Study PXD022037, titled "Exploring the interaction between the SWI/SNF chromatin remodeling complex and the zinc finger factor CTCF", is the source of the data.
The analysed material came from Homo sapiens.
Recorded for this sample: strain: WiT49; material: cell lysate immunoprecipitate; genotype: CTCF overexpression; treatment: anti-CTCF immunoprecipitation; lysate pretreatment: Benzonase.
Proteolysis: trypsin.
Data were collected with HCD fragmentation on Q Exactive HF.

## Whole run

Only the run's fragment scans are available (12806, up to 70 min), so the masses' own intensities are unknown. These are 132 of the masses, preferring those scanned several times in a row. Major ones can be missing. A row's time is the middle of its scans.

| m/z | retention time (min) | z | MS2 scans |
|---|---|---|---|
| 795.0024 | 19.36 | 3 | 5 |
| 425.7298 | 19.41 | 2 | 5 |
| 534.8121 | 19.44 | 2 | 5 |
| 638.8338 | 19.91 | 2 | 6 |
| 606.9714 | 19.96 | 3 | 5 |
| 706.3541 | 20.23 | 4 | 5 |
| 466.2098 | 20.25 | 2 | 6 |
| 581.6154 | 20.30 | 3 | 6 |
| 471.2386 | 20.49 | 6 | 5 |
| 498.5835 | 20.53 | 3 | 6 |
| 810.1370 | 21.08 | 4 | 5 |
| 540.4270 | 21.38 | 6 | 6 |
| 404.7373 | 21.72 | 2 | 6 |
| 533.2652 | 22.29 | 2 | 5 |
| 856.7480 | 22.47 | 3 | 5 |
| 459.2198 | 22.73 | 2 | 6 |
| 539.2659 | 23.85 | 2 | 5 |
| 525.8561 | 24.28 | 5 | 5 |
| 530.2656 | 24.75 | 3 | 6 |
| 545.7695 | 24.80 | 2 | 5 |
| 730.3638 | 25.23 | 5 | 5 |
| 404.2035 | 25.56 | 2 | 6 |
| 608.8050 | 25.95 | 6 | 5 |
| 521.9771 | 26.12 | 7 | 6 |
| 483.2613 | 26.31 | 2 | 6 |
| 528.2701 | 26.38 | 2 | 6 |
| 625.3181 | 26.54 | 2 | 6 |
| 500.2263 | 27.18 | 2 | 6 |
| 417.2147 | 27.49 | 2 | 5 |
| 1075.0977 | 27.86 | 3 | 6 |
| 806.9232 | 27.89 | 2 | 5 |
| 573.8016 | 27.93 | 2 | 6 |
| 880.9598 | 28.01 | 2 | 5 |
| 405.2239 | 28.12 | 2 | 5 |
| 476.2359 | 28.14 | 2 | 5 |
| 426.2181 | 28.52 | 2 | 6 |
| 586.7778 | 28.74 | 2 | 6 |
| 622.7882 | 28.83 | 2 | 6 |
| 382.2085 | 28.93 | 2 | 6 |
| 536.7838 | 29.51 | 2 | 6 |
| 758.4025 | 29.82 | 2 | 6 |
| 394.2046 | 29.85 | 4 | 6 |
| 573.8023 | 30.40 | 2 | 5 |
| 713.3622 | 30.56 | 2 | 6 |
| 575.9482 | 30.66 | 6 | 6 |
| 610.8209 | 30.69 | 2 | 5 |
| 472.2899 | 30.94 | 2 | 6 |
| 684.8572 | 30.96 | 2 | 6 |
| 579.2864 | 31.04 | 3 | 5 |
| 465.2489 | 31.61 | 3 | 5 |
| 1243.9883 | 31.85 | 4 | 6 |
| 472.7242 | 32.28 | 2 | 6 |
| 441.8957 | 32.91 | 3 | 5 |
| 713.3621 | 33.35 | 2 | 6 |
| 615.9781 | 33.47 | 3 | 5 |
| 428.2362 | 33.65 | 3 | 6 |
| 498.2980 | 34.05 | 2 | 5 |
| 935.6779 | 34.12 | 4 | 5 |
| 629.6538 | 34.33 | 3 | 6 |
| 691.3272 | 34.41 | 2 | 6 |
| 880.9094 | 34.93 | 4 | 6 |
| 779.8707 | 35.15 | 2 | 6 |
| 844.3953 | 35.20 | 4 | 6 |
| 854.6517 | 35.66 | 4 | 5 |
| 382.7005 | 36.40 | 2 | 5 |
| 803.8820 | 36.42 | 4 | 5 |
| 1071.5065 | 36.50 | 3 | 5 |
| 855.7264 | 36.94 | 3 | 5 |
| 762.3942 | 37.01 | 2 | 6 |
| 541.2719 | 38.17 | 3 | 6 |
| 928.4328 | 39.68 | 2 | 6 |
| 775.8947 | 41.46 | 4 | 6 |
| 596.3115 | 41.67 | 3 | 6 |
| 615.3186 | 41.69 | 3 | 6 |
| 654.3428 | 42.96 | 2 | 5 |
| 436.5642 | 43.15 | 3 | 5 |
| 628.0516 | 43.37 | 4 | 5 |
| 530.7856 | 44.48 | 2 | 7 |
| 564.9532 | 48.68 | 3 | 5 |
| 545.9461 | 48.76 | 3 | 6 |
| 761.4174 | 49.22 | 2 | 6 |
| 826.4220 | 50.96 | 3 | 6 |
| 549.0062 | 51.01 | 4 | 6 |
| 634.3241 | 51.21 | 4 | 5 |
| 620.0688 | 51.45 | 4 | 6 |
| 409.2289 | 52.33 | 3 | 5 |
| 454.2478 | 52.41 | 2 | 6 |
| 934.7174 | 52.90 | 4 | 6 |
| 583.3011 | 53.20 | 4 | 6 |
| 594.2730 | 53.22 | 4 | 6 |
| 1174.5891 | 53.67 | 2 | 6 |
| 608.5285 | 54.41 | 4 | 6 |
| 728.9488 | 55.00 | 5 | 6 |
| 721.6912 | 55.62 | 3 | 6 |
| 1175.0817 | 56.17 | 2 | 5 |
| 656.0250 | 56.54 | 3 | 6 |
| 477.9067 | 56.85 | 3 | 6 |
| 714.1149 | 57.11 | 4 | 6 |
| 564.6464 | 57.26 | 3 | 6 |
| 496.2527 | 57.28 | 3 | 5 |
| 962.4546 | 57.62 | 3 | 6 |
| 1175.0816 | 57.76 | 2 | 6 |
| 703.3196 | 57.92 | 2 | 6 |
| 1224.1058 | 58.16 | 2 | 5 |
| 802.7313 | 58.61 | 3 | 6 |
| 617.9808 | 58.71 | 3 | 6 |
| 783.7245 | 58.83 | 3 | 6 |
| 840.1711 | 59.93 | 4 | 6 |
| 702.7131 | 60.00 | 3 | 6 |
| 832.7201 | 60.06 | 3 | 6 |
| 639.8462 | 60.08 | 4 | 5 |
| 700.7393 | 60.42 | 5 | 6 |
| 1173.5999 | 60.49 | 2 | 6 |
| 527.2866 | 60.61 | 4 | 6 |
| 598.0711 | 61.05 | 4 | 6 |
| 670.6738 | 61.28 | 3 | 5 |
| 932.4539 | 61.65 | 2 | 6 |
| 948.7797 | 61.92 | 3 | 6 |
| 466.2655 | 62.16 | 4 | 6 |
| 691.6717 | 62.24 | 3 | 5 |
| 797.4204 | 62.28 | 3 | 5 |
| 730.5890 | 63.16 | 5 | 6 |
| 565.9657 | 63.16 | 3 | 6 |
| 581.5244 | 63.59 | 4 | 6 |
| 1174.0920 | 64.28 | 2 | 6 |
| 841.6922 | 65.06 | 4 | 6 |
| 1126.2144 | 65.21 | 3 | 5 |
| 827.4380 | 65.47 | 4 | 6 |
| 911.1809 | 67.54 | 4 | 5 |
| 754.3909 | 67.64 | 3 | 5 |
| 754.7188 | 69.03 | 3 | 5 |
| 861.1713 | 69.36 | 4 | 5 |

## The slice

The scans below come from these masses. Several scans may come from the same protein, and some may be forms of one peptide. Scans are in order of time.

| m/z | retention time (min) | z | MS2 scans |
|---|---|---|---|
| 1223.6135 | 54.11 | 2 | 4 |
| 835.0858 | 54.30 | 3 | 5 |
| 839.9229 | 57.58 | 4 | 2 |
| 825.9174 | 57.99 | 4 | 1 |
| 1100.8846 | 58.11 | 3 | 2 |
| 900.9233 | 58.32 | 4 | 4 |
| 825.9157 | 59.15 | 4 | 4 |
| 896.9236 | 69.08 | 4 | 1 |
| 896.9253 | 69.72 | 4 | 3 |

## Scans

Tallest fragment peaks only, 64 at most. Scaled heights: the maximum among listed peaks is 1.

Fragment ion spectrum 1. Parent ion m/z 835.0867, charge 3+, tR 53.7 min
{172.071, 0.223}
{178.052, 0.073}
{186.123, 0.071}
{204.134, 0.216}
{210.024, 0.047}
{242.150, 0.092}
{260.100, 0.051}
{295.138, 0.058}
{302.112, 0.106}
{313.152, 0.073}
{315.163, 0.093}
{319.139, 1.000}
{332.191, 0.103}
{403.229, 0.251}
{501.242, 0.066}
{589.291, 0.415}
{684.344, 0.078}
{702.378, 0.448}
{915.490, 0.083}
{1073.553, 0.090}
Sequence: no peptide assigned

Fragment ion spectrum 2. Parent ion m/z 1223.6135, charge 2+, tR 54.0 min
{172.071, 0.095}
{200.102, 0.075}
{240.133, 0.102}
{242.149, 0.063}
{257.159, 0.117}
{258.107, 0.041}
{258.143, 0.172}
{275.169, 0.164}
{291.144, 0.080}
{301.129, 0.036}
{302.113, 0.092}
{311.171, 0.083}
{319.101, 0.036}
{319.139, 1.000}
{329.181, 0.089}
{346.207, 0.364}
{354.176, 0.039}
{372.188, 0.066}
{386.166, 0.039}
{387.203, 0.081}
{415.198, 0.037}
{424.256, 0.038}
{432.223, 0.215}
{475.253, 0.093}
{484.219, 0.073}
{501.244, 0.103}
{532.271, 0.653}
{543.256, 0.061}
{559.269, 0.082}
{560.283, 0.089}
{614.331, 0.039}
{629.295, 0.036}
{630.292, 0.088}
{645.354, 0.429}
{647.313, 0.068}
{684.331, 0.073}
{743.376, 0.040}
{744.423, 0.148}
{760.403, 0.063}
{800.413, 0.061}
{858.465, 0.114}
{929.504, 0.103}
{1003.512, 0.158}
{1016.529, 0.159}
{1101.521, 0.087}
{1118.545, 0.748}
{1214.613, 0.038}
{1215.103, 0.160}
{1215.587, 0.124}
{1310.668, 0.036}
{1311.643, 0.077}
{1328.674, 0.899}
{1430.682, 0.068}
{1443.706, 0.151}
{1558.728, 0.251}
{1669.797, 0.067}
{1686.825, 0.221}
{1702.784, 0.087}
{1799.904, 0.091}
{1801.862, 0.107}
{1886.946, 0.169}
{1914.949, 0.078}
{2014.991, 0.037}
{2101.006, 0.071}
Sequence: NGFIQSLKDDPSQSANVLGEAQK
Match confidence: 0.99
From: Immunoglobulin G-binding protein A (spa, P38507, Staphylococcus aureus), a common contaminant
Peak identities: b2 = 172.071, AQ internal = 200.102, IQ internal = 242.149, y2-18 = 257.159, GEA internal = 258.107, y2-17 = 258.143, y2 = 275.169, a3 = 291.144, b3-18 = 301.129, b3-17 = 302.113, b3 = 319.139, y3-17 = 329.181, y3 = 346.207, SANV internal = 372.188, GEAQ internal = 386.166, b4-17 = 415.198, b4 = 432.223, y4 = 475.253, y5 = 532.271, b5-17 = 543.256, b5 = 560.283, b6-18 = 629.295, b6-17 = 630.292, y6 = 645.354, b6 = 647.313, b7-17 = 743.376, y7 = 744.423, b7 = 760.403, y8 = 858.465, y9 = 929.504, b9 = 1003.512, y10 = 1016.529, b10-17 = 1101.521, b10 = 1118.545, prec-18^2 = 1214.613, prec-17^2 = 1215.103, b11 = 1215.587, y13-18 = 1310.668, y13-17 = 1311.643, y13 = 1328.674, b13 = 1430.682, y14 = 1443.706, y15 = 1558.728, y16-17 = 1669.797, y16 = 1686.825, b16 = 1702.784, y17 = 1799.904, b17 = 1801.862, y18 = 1886.946, b18 = 1914.949, y19 = 2014.991, b20 = 2101.006

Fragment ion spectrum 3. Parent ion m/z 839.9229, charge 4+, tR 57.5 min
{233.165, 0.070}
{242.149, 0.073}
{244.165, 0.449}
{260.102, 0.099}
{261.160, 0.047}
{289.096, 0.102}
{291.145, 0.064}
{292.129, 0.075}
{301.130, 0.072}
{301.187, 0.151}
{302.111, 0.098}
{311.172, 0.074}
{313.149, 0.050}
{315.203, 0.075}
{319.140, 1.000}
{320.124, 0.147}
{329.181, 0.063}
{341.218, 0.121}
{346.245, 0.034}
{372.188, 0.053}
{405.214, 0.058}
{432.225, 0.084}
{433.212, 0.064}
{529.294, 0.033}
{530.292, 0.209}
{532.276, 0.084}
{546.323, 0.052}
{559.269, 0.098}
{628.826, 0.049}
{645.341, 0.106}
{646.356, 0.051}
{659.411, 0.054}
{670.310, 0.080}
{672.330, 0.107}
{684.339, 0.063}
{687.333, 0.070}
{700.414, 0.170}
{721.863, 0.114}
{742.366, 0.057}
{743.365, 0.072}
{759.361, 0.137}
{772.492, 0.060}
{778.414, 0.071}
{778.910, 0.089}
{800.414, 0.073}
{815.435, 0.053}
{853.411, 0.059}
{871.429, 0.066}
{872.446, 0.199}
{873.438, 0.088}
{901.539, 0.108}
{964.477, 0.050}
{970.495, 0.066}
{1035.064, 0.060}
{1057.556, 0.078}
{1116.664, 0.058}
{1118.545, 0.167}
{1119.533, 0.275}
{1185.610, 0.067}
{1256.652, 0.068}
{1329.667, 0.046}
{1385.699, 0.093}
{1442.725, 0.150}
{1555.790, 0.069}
Sequence: NGFIQSLKDDPSQSANVLGEAQK[Carbamidomethyl]LNDSQAPK
Match confidence: 0.40
Close rivals: other, 0.60
From: Immunoglobulin G-binding protein A (spa, P38507, Staphylococcus aureus), a common contaminant, if the peptide is right
Peak identities: FI-28 internal = 233.165, IQ internal = 242.149, y2 = 244.165, FI internal = 261.160, a3 = 291.145, b3-18 = 301.130, b3-17 = 302.111, IQS-18 internal = 311.172, PSQ internal = 313.149, y3 = 315.203, b3 = 319.140, IQS internal = 329.181, SANV internal = 372.188, b4 = 432.225, y9^2 = 529.294, y5 = 530.292, y11^2 = 628.826, y12-18^2 = 684.339, y13^2 = 721.863, b7-17 = 743.365, y7 = 759.361, y14^2 = 778.414, y14^2 iso1 = 778.910, y8 = 872.446, y9 = 1057.556, b10 = 1118.545, y10 = 1185.610, y11 = 1256.652, y12 = 1385.699, y13 = 1442.725, y14 = 1555.790

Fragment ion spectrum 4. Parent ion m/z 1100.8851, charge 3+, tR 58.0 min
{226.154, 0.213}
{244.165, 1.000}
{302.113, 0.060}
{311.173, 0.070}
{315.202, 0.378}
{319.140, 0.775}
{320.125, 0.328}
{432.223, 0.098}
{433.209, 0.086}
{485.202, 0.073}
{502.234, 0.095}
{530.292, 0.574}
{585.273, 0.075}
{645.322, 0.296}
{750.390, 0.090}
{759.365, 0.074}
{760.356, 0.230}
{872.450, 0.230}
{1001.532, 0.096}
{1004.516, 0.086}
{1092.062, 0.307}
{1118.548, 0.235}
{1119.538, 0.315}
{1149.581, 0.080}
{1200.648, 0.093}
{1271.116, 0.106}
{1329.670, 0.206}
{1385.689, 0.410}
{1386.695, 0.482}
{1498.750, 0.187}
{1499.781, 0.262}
Relative to scan 2, this peptide measures about 854.42 Da heavier. Shared peaks include scan 2's b3, b4 and b10. Shifted by that mass: that scan's y4 to 1329.670 (y12 here), y5 to 1386.695 (y13 here), y6 to 1499.781 (y14 here).
Sequence: NGFIQSLKDDPSQSANVLGEAQKLN[Deamidated]DSQAPK
Match confidence: 0.55
Close rivals: NGFIQSLKDDPSQSANVLGEAQ[Deamidated]KLNDSQAPK, 0.30; other, 0.15
Localization is not certain.
From: Immunoglobulin G-binding protein A (spa, P38507, Staphylococcus aureus), a common contaminant
Peak identities under the best match: y2-18 = 226.154, y2 = 244.165, b3-17 = 302.113, y3 = 315.202, b3 = 319.140, b4 = 432.223, y5 = 530.292, y6 = 645.322, y14^2 = 750.390, b14^2 = 759.365, y7 = 760.356, y9 = 1001.532, y21^2 = 1092.062, b10 = 1118.548, y22^2 = 1149.581, y24^2 = 1271.116, y12 = 1329.670, y13 = 1386.695, y14 = 1499.781

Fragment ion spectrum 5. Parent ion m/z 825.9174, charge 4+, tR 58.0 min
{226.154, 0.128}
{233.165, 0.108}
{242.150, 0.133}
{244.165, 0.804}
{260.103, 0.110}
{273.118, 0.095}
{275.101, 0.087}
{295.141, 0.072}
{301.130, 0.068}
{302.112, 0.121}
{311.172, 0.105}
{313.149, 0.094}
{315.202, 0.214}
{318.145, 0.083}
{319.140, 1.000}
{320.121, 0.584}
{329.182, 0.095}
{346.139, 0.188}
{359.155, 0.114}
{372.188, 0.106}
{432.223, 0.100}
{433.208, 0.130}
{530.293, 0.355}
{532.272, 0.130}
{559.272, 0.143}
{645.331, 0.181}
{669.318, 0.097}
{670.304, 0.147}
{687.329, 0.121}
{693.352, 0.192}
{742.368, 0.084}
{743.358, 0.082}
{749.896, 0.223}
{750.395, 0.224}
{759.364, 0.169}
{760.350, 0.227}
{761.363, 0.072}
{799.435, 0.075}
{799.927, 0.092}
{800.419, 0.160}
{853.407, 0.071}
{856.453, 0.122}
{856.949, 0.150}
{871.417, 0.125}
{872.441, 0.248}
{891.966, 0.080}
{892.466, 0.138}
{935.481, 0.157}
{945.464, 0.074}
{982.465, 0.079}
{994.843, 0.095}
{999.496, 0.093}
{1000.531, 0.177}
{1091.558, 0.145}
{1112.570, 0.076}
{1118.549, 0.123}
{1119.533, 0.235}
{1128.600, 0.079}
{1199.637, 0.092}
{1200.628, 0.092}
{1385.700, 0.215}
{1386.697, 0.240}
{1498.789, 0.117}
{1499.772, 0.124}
Sequence: NGFIQSLKDDPSQSANVLGEAQKLNDSQAPK via the M+1 peak
Match confidence: 0.85
Close rivals: other, 0.15
From: Immunoglobulin G-binding protein A (spa, P38507, Staphylococcus aureus), a common contaminant
Peak identities: y2-18 = 226.154, IQ internal = 242.150, y2 = 244.165, SAN internal = 273.118, PSQ-18 internal = 295.141, b3-18 = 301.130, b3-17 = 302.112, IQS-18 internal = 311.172, PSQ internal = 313.149, y3 = 315.202, b3 = 319.140, IQS internal = 329.182, KDD internal = 359.155, SANV internal = 372.188, b4 = 432.223, y5 = 530.293, y13^2 = 693.352, y14^2 = 749.896, y14^2 iso1 = 750.395, y7 = 759.364, y15^2 = 799.435, y16^2 = 856.453, y16^2 iso1 = 856.949, y8 = 872.441, y17^2 = 891.966, y17^2 iso1 = 892.466, y18^2 = 935.481, y21^2 = 1091.558, b10 = 1118.549, y10 = 1128.600, y11 = 1199.637, y13 = 1385.700, y13 iso1 = 1386.697, y14 = 1498.789

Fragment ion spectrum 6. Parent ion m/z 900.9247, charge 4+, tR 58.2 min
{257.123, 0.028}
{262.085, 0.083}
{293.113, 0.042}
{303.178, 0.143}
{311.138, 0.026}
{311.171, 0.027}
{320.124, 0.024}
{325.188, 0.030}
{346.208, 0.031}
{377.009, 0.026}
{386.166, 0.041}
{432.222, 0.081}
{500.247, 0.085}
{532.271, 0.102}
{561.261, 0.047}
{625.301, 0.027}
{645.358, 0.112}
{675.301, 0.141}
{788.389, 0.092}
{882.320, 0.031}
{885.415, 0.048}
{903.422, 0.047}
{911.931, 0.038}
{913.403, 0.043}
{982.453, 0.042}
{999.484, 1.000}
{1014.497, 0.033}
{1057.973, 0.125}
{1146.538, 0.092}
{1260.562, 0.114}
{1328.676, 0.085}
Sequence: ADAQQNKFN[Deamidated]KDQQSAFYEILNM[Oxidation]PNLNEEQR
Match confidence: 0.25
Close rivals: ADAQQN[Deamidated]KFNKDQQSAFYEILNM[Oxidation]PNLNEEQR, 0.25; ADAQQNKFNKDQQ[Deamidated]SAFYEILNM[Oxidation]PNLNEEQR, 0.10; ADAQQNKFNKDQ[Deamidated]QSAFYEILNM[Oxidation]PNLNEEQR, 0.10; other, 0.30
Localization is not certain.
From: Immunoglobulin G-binding protein A (spa, P38507, Staphylococcus aureus), a common contaminant, if the peptide is right
Peak identities under the best match: QQ internal = 257.123, NM[Oxidation] internal = 262.085, YE internal = 293.113, y2 = 303.178, FY internal = 311.138, PNL internal = 325.188, b4 = 386.166, y3 = 432.222, y8^2 = 500.247, y4 = 561.261, y5 = 675.301, y6 = 788.389, b8-18 = 885.415, b8 = 903.422, b16^2 = 911.931, y8-17 = 982.453, y8 = 999.484, b18^2 = 1057.973, b10 = 1146.538, y10 = 1260.562

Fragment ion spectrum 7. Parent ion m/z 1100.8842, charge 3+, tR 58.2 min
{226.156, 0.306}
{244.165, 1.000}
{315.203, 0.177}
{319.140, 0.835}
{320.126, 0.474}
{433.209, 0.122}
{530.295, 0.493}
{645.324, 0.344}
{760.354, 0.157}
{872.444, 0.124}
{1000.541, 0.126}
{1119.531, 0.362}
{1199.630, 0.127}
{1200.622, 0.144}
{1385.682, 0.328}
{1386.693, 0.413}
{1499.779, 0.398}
Sequence: N[Deamidated]GFIQSLKDDPSQSANVLGEAQKLNDSQAPK
Match confidence: 0.90
From: Immunoglobulin G-binding protein A (spa, P38507, Staphylococcus aureus), a common contaminant
Peak identities: y2-18 = 226.156, y2 = 244.165, y3 = 315.203, b3 = 320.126, b4 = 433.209, y5 = 530.295, y6 = 645.324, y8 = 872.444, y9 = 1000.541, b10 = 1119.531, y11 = 1199.630, y13 = 1385.682, y13 iso1 = 1386.693

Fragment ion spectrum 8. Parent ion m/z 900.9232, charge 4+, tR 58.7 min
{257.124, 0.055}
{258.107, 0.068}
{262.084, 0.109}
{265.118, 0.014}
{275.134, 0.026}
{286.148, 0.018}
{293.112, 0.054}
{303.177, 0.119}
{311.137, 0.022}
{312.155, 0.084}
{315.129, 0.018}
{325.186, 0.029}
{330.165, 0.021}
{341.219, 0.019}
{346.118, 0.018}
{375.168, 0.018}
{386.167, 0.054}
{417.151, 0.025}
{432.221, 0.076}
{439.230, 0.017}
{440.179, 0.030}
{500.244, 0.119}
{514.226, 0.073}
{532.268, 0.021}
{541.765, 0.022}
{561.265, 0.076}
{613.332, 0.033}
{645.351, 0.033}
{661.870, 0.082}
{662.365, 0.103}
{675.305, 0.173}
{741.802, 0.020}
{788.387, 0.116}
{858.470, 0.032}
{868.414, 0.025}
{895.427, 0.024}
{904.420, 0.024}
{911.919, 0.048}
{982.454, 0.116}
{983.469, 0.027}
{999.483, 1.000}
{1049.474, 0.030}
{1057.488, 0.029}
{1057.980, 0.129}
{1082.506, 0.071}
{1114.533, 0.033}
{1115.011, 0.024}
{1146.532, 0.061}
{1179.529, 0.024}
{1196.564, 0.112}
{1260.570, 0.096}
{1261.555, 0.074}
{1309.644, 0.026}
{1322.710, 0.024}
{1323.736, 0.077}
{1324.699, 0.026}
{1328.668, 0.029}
Sequence: ADAQQN[Deamidated]KFNKDQQSAFYEILNM[Oxidation]PNLNEEQR
Match confidence: 0.70
Close rivals: ADAQQNKFN[Deamidated]KDQQSAFYEILNM[Oxidation]PNLNEEQR, 0.10; ADAQQNKFNKDQQ[Deamidated]SAFYEILNM[Oxidation]PNLNEEQR, 0.05; ADAQQNKFNKDQ[Deamidated]QSAFYEILNM[Oxidation]PNLNEEQR, 0.05
Localization is not certain.
From: Immunoglobulin G-binding protein A (spa, P38507, Staphylococcus aureus), a common contaminant
Peak identities under the best match: QQ internal = 257.124, b3 = 258.107, NM[Oxidation] internal = 262.084, YE-28 internal = 265.118, y2-17 = 286.148, YE internal = 293.112, y2 = 303.177, FY internal = 311.137, DAQ internal = 315.129, PNL internal = 325.186, ILN internal = 341.219, LNM[Oxidation] internal = 375.168, b4 = 386.167, y3 = 432.221, PNLN internal = 439.230, FYE internal = 440.179, y8^2 = 500.244, b5 = 514.226, y4 = 561.265, y5 = 675.305, y6 = 788.387, b8 = 904.420, b16^2 = 911.919, y8-17 = 982.454, y8 = 999.483, b18-17^2 = 1049.474, b18^2 = 1057.980, b19^2 = 1114.533, b10 = 1146.532, y10-64 = 1196.564, y10 = 1260.570, y11-64 = 1309.644

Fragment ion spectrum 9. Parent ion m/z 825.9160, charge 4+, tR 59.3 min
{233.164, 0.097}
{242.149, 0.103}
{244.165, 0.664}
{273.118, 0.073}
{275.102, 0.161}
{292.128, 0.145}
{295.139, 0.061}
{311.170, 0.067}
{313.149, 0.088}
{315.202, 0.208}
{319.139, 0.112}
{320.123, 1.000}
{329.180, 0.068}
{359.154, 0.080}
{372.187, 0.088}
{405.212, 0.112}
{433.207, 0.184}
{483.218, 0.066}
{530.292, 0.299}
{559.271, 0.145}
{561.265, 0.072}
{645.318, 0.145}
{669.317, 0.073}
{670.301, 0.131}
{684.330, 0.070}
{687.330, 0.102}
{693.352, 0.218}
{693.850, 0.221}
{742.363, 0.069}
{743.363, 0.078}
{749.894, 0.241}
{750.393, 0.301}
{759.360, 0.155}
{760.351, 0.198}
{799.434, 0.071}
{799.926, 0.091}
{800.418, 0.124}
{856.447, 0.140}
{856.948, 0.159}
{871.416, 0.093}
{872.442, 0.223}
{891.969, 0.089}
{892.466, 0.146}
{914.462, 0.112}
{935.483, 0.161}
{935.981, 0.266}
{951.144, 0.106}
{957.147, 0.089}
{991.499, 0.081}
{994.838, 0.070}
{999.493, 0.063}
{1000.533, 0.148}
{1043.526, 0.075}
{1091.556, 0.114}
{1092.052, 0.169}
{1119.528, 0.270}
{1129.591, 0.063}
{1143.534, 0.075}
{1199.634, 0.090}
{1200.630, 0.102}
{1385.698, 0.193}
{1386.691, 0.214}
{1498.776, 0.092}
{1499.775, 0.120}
Same neutral mass as scan 7, in a different charge state. Shared peaks include that scan's y2, y3, y5, y6, y8, y9, y11 and y13.
Sequence: N[Deamidated]GFIQSLKDDPSQSANVLGEAQKLNDSQAPK
Match confidence: 0.95
From: Immunoglobulin G-binding protein A (spa, P38507, Staphylococcus aureus), a common contaminant
Peak identities: IQ internal = 242.149, y2 = 244.165, SAN internal = 273.118, a3 = 292.128, PSQ-18 internal = 295.139, IQS-18 internal = 311.170, PSQ internal = 313.149, y3 = 315.202, b3 = 320.123, IQS internal = 329.180, KDD internal = 359.154, SANV internal = 372.187, a4 = 405.212, b4 = 433.207, y5 = 530.292, b5 = 561.265, y6 = 645.318, y13^2 = 693.352, y13^2 iso1 = 693.850, b7-18 = 743.363, y14^2 = 749.894, y14^2 iso1 = 750.393, y7 = 759.360, y15^2 = 799.434, y16^2 = 856.447, y16^2 iso1 = 856.948, y8 = 872.442, y17^2 = 891.969, y17^2 iso1 = 892.466, y18^2 = 935.483, y18^2 iso1 = 935.981, y9 = 1000.533, y29^3 = 1043.526, y21^2 = 1091.556, y21^2 iso1 = 1092.052, b10 = 1119.528, y11 = 1199.634, y11 iso1 = 1200.630, y13 = 1385.698, y13 iso1 = 1386.691, y14 = 1498.776, y14 iso1 = 1499.775

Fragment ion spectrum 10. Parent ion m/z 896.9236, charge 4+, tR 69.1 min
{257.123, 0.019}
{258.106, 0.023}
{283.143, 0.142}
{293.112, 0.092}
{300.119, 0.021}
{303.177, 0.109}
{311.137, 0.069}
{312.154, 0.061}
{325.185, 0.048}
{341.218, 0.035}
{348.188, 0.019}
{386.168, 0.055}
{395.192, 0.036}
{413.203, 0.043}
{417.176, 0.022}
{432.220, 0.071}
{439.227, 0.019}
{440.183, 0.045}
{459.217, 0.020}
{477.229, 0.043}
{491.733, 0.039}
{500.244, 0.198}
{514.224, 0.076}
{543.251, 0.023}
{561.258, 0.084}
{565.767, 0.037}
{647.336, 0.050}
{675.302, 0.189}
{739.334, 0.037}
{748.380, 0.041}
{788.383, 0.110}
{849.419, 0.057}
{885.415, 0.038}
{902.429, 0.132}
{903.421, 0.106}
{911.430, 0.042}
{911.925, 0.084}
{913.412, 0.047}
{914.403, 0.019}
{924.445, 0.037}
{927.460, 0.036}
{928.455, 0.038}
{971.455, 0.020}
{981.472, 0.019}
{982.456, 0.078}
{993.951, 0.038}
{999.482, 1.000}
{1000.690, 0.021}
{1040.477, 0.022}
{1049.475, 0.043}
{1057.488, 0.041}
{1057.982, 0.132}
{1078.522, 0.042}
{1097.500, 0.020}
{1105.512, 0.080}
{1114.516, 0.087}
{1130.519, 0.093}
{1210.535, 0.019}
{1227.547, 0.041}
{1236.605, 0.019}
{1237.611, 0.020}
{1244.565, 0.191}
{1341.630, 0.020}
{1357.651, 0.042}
Sequence: ADAQQNKFN[Deamidated]KDQQSAFYEILNMPNLNEEQR
Match confidence: 0.40
Close rivals: ADAQQNKFNKDQQ[Deamidated]SAFYEILNMPNLNEEQR, 0.25; ADAQQNKFNKDQ[Deamidated]QSAFYEILNMPNLNEEQR, 0.20; ADAQQN[Deamidated]KFNKDQQSAFYEILNMPNLNEEQR, 0.05
Localization is not certain.
From: Immunoglobulin G-binding protein A (spa, P38507, Staphylococcus aureus), a common contaminant
Peak identities under the best match: QQ internal = 257.123, b3 = 258.106, FY-28 internal = 283.143, YE internal = 293.112, y2 = 303.177, FY internal = 311.137, PNL internal = 325.185, ILN internal = 341.218, b4 = 386.168, y3 = 432.220, PNLN internal = 439.227, FYE internal = 440.183, y8-17^2 = 491.733, y8^2 = 500.244, b5 = 514.224, y4-18 = 543.251, y4 = 561.258, y9^2 = 565.767, y5 = 675.302, b7-17 = 739.334, y6 = 788.383, b8-18 = 885.415, y7 = 902.429, b8 = 903.421, b16^2 = 911.925, y8-18 = 981.472, y8-17 = 982.456, y8 = 999.482, b18-17^2 = 1049.475, b18^2 = 1057.982, b19-18^2 = 1105.512, b19^2 = 1114.516, y9 = 1130.519, y10-17 = 1227.547, y10 = 1244.565, y22^2 = 1341.630, y11 = 1357.651

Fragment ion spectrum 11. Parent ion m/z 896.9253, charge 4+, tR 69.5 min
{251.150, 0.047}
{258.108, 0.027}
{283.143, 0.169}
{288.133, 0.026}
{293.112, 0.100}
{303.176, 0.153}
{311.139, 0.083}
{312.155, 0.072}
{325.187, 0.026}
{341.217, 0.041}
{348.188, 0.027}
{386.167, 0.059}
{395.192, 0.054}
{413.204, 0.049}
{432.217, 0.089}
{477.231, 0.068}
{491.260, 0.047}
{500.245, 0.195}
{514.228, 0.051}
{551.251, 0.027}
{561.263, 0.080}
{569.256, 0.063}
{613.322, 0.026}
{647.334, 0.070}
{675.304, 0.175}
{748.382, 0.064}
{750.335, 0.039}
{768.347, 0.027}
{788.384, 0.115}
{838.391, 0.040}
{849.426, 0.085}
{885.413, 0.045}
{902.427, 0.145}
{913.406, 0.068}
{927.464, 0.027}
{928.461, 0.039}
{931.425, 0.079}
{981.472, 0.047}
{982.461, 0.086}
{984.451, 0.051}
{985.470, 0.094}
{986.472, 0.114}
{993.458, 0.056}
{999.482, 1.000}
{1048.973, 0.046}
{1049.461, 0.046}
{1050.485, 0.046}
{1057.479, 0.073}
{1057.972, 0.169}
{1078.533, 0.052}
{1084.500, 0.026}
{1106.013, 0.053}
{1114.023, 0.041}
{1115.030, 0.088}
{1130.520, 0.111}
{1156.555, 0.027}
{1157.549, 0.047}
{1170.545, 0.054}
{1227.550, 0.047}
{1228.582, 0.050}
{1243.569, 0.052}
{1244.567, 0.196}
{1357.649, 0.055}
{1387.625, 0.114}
Sequence: ADAQQNKFN[Deamidated]KDQQSAFYEILNMPNLNEEQR
Match confidence: 0.30
Close rivals: ADAQQN[Deamidated]KFNKDQQSAFYEILNMPNLNEEQR, 0.30; ADAQQNKFNKDQQSAFYEILNMPNLNEEQR via the M+1 peak, 0.10; ADAQQNKFNKDQQ[Deamidated]SAFYEILNMPNLNEEQR, 0.10; other, 0.20
From: Immunoglobulin G-binding protein A (spa, P38507, Staphylococcus aureus), a common contaminant
Peak identities under the best match: b3 = 258.108, FY-28 internal = 283.143, YE internal = 293.112, y2 = 303.176, FY internal = 311.139, PNL internal = 325.187, ILN internal = 341.217, b4 = 386.167, y3 = 432.217, y8^2 = 500.245, b5 = 514.228, y4 = 561.263, y5 = 675.304, y6 = 788.384, b15^2 = 838.391, b8-18 = 885.413, y7 = 902.427, y8-18 = 981.472, y8-17 = 982.461, b17-18^2 = 984.451, y24^3 = 986.472, b17^2 = 993.458, y8 = 999.482, b18-18^2 = 1048.973, b18-17^2 = 1049.461, b18^2 = 1057.972, y9 = 1130.520, y10-17 = 1227.550, b11-18 = 1243.569, y10 = 1244.567, y11 = 1357.649

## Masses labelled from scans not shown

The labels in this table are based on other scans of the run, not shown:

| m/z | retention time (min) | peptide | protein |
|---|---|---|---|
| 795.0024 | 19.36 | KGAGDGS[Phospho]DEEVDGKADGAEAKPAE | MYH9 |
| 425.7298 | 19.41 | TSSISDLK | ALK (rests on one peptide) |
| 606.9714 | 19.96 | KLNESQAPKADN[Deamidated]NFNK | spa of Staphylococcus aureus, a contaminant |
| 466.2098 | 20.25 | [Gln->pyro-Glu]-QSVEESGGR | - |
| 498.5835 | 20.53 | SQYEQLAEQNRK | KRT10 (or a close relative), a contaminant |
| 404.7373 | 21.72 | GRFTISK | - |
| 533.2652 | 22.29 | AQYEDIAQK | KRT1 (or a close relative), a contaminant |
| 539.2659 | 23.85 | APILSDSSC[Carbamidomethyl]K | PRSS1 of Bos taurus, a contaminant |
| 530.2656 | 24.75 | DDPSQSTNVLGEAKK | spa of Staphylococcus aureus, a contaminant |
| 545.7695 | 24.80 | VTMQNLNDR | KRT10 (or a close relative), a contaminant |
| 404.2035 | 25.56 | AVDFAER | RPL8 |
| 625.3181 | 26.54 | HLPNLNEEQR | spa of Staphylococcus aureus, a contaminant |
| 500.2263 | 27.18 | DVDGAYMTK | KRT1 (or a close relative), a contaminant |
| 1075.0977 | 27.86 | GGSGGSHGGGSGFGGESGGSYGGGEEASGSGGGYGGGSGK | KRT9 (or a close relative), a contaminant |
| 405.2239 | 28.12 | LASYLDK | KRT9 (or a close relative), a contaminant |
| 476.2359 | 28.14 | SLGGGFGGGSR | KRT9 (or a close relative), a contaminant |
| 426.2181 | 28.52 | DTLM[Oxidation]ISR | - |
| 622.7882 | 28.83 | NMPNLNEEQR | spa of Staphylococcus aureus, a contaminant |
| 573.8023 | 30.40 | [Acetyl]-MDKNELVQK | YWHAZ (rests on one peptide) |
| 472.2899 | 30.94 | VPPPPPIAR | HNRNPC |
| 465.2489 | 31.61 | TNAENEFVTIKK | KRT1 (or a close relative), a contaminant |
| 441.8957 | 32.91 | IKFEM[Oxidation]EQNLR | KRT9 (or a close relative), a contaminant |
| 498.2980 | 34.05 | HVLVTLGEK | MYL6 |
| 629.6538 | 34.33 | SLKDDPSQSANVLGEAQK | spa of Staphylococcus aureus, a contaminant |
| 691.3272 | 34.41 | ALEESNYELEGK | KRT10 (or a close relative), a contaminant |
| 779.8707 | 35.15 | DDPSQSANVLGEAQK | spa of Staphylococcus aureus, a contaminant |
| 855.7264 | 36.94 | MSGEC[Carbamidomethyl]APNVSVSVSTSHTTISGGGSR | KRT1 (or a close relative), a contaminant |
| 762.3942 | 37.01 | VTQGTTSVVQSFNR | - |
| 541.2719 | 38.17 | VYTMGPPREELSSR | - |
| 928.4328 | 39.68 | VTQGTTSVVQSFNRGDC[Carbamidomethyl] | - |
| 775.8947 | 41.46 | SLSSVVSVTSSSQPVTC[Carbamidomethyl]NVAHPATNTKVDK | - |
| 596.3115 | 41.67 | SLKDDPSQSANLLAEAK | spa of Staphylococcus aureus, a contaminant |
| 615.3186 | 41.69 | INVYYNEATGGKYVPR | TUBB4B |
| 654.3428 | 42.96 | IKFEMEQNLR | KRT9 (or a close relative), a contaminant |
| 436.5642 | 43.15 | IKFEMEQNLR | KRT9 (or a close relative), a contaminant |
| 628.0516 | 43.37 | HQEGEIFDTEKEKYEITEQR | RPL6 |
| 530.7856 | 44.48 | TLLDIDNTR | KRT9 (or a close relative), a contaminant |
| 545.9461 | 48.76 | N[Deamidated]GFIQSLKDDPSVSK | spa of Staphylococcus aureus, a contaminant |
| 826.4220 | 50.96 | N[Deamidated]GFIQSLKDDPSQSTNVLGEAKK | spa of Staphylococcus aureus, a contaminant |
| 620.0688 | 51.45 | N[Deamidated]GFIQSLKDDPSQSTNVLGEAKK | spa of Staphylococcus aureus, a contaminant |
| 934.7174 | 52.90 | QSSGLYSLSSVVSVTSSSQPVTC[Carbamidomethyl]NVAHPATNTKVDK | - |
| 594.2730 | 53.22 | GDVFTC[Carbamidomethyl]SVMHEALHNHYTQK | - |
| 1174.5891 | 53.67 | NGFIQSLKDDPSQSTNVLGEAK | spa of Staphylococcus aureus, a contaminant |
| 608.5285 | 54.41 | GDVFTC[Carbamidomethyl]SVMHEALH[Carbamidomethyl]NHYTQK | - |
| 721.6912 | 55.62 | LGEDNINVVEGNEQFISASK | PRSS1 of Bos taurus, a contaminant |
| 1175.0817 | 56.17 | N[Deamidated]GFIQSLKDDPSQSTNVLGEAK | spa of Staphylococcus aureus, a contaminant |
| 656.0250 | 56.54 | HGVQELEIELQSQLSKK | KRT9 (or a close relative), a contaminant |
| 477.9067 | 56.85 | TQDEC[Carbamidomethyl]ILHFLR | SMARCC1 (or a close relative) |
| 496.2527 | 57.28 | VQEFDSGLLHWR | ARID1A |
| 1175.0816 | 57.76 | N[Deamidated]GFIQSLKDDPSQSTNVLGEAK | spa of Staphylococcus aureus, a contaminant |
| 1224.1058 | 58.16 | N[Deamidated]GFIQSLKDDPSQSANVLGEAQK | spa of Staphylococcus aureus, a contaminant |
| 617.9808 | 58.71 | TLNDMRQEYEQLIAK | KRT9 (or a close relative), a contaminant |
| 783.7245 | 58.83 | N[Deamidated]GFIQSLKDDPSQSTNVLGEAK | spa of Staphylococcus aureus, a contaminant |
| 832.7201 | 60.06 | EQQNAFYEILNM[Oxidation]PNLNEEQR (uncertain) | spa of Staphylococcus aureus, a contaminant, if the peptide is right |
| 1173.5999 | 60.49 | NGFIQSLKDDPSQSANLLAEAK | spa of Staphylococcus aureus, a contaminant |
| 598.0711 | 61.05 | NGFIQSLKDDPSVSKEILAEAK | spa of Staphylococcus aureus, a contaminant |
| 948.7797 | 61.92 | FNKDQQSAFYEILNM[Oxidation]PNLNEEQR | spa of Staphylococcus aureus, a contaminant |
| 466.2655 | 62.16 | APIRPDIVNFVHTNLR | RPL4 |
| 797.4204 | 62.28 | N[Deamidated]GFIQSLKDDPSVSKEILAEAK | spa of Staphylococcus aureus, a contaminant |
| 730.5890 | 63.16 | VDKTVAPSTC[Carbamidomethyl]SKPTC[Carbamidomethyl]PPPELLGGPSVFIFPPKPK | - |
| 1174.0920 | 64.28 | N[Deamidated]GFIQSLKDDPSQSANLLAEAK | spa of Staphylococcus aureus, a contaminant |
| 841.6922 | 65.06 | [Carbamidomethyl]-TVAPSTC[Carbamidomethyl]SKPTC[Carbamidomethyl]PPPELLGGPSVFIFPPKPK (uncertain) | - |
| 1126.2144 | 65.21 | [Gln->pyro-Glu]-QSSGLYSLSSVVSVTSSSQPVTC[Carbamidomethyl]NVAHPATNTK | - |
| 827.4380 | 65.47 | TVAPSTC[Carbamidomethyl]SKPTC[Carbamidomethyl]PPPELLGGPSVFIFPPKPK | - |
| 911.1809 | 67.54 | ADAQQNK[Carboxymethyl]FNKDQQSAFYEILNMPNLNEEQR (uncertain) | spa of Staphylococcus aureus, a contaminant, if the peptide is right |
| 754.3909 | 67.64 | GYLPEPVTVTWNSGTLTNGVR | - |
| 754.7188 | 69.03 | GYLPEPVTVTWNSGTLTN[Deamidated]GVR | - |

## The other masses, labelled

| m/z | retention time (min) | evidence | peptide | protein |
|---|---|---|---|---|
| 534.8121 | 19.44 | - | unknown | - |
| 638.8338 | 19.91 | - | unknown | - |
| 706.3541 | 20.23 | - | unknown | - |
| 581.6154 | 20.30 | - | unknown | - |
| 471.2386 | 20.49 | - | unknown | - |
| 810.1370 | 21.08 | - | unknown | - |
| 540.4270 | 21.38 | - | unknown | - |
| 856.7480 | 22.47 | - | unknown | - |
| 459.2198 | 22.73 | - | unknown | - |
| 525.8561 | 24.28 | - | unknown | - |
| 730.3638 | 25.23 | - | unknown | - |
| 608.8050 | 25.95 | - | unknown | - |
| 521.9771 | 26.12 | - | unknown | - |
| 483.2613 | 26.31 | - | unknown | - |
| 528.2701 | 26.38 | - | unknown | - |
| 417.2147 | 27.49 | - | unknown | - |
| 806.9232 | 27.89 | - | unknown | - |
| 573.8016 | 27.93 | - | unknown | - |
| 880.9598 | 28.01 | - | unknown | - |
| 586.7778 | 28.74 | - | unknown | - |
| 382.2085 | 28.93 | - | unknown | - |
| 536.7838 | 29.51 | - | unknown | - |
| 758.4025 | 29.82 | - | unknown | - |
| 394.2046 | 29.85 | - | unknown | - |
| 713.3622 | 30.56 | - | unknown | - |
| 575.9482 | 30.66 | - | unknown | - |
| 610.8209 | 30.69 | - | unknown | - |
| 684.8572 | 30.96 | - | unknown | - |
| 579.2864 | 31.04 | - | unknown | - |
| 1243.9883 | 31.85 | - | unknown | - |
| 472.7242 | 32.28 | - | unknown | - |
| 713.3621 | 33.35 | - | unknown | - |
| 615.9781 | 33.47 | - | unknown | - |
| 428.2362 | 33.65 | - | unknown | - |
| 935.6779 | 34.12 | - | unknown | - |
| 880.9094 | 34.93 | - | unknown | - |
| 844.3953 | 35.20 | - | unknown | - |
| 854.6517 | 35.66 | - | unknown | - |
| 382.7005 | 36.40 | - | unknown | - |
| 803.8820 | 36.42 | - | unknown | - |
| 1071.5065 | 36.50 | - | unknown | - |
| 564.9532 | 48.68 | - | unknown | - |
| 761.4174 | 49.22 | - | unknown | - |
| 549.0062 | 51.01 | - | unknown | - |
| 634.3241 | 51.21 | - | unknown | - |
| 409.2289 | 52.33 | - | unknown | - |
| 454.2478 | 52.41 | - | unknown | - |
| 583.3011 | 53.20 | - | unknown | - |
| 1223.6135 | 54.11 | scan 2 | NGFIQSLKDDPSQSANVLGEAQK | spa of Staphylococcus aureus, a contaminant |
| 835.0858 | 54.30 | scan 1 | unknown | - |
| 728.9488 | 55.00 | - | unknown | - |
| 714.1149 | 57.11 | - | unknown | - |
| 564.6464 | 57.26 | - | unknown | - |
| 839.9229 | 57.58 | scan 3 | NGFIQSLKDDPSQSANVLGEAQK[Carbamidomethyl]LNDSQAPK (only a guess) | spa of Staphylococcus aureus, a contaminant, if the peptide is right |
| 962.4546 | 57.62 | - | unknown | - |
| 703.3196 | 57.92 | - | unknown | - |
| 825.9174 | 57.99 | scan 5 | NGFIQSLKDDPSQSANVLGEAQKLNDSQAPK via the M+1 peak | spa of Staphylococcus aureus, a contaminant |
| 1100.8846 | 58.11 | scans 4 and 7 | N[Deamidated]GFIQSLKDDPSQSANVLGEAQKLNDSQAPK | spa of Staphylococcus aureus, a contaminant |
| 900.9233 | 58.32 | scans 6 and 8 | ADAQQN[Deamidated]KFNKDQQSAFYEILNM[Oxidation]PNLNEEQR (site uncertain) | spa of Staphylococcus aureus, a contaminant |
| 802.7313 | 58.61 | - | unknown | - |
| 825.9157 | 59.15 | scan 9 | N[Deamidated]GFIQSLKDDPSQSANVLGEAQKLNDSQAPK | spa of Staphylococcus aureus, a contaminant |
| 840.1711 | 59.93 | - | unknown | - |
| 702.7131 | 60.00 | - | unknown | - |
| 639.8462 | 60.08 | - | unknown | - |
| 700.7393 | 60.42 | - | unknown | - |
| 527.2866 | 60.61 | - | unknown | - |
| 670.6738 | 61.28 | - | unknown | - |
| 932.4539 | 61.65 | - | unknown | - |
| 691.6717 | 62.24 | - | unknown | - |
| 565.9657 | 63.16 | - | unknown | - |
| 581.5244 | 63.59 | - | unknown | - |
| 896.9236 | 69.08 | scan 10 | ADAQQNKFN[Deamidated]KDQQSAFYEILNMPNLNEEQR (site uncertain) | spa of Staphylococcus aureus, a contaminant |
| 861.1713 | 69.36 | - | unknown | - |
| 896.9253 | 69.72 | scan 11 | ADAQQNKFN[Deamidated]KDQQSAFYEILNMPNLNEEQR (modification uncertain) | spa of Staphylococcus aureus, a contaminant |

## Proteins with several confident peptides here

- Scans 2, 4, 5, 7, 8, 9, 10 and 11: 3 peptides of Immunoglobulin G-binding protein A (spa, P38507, Staphylococcus aureus), a common contaminant. These scans cover residues 62-122 of its 508 residues. Scans 3 and 6 may belong here too.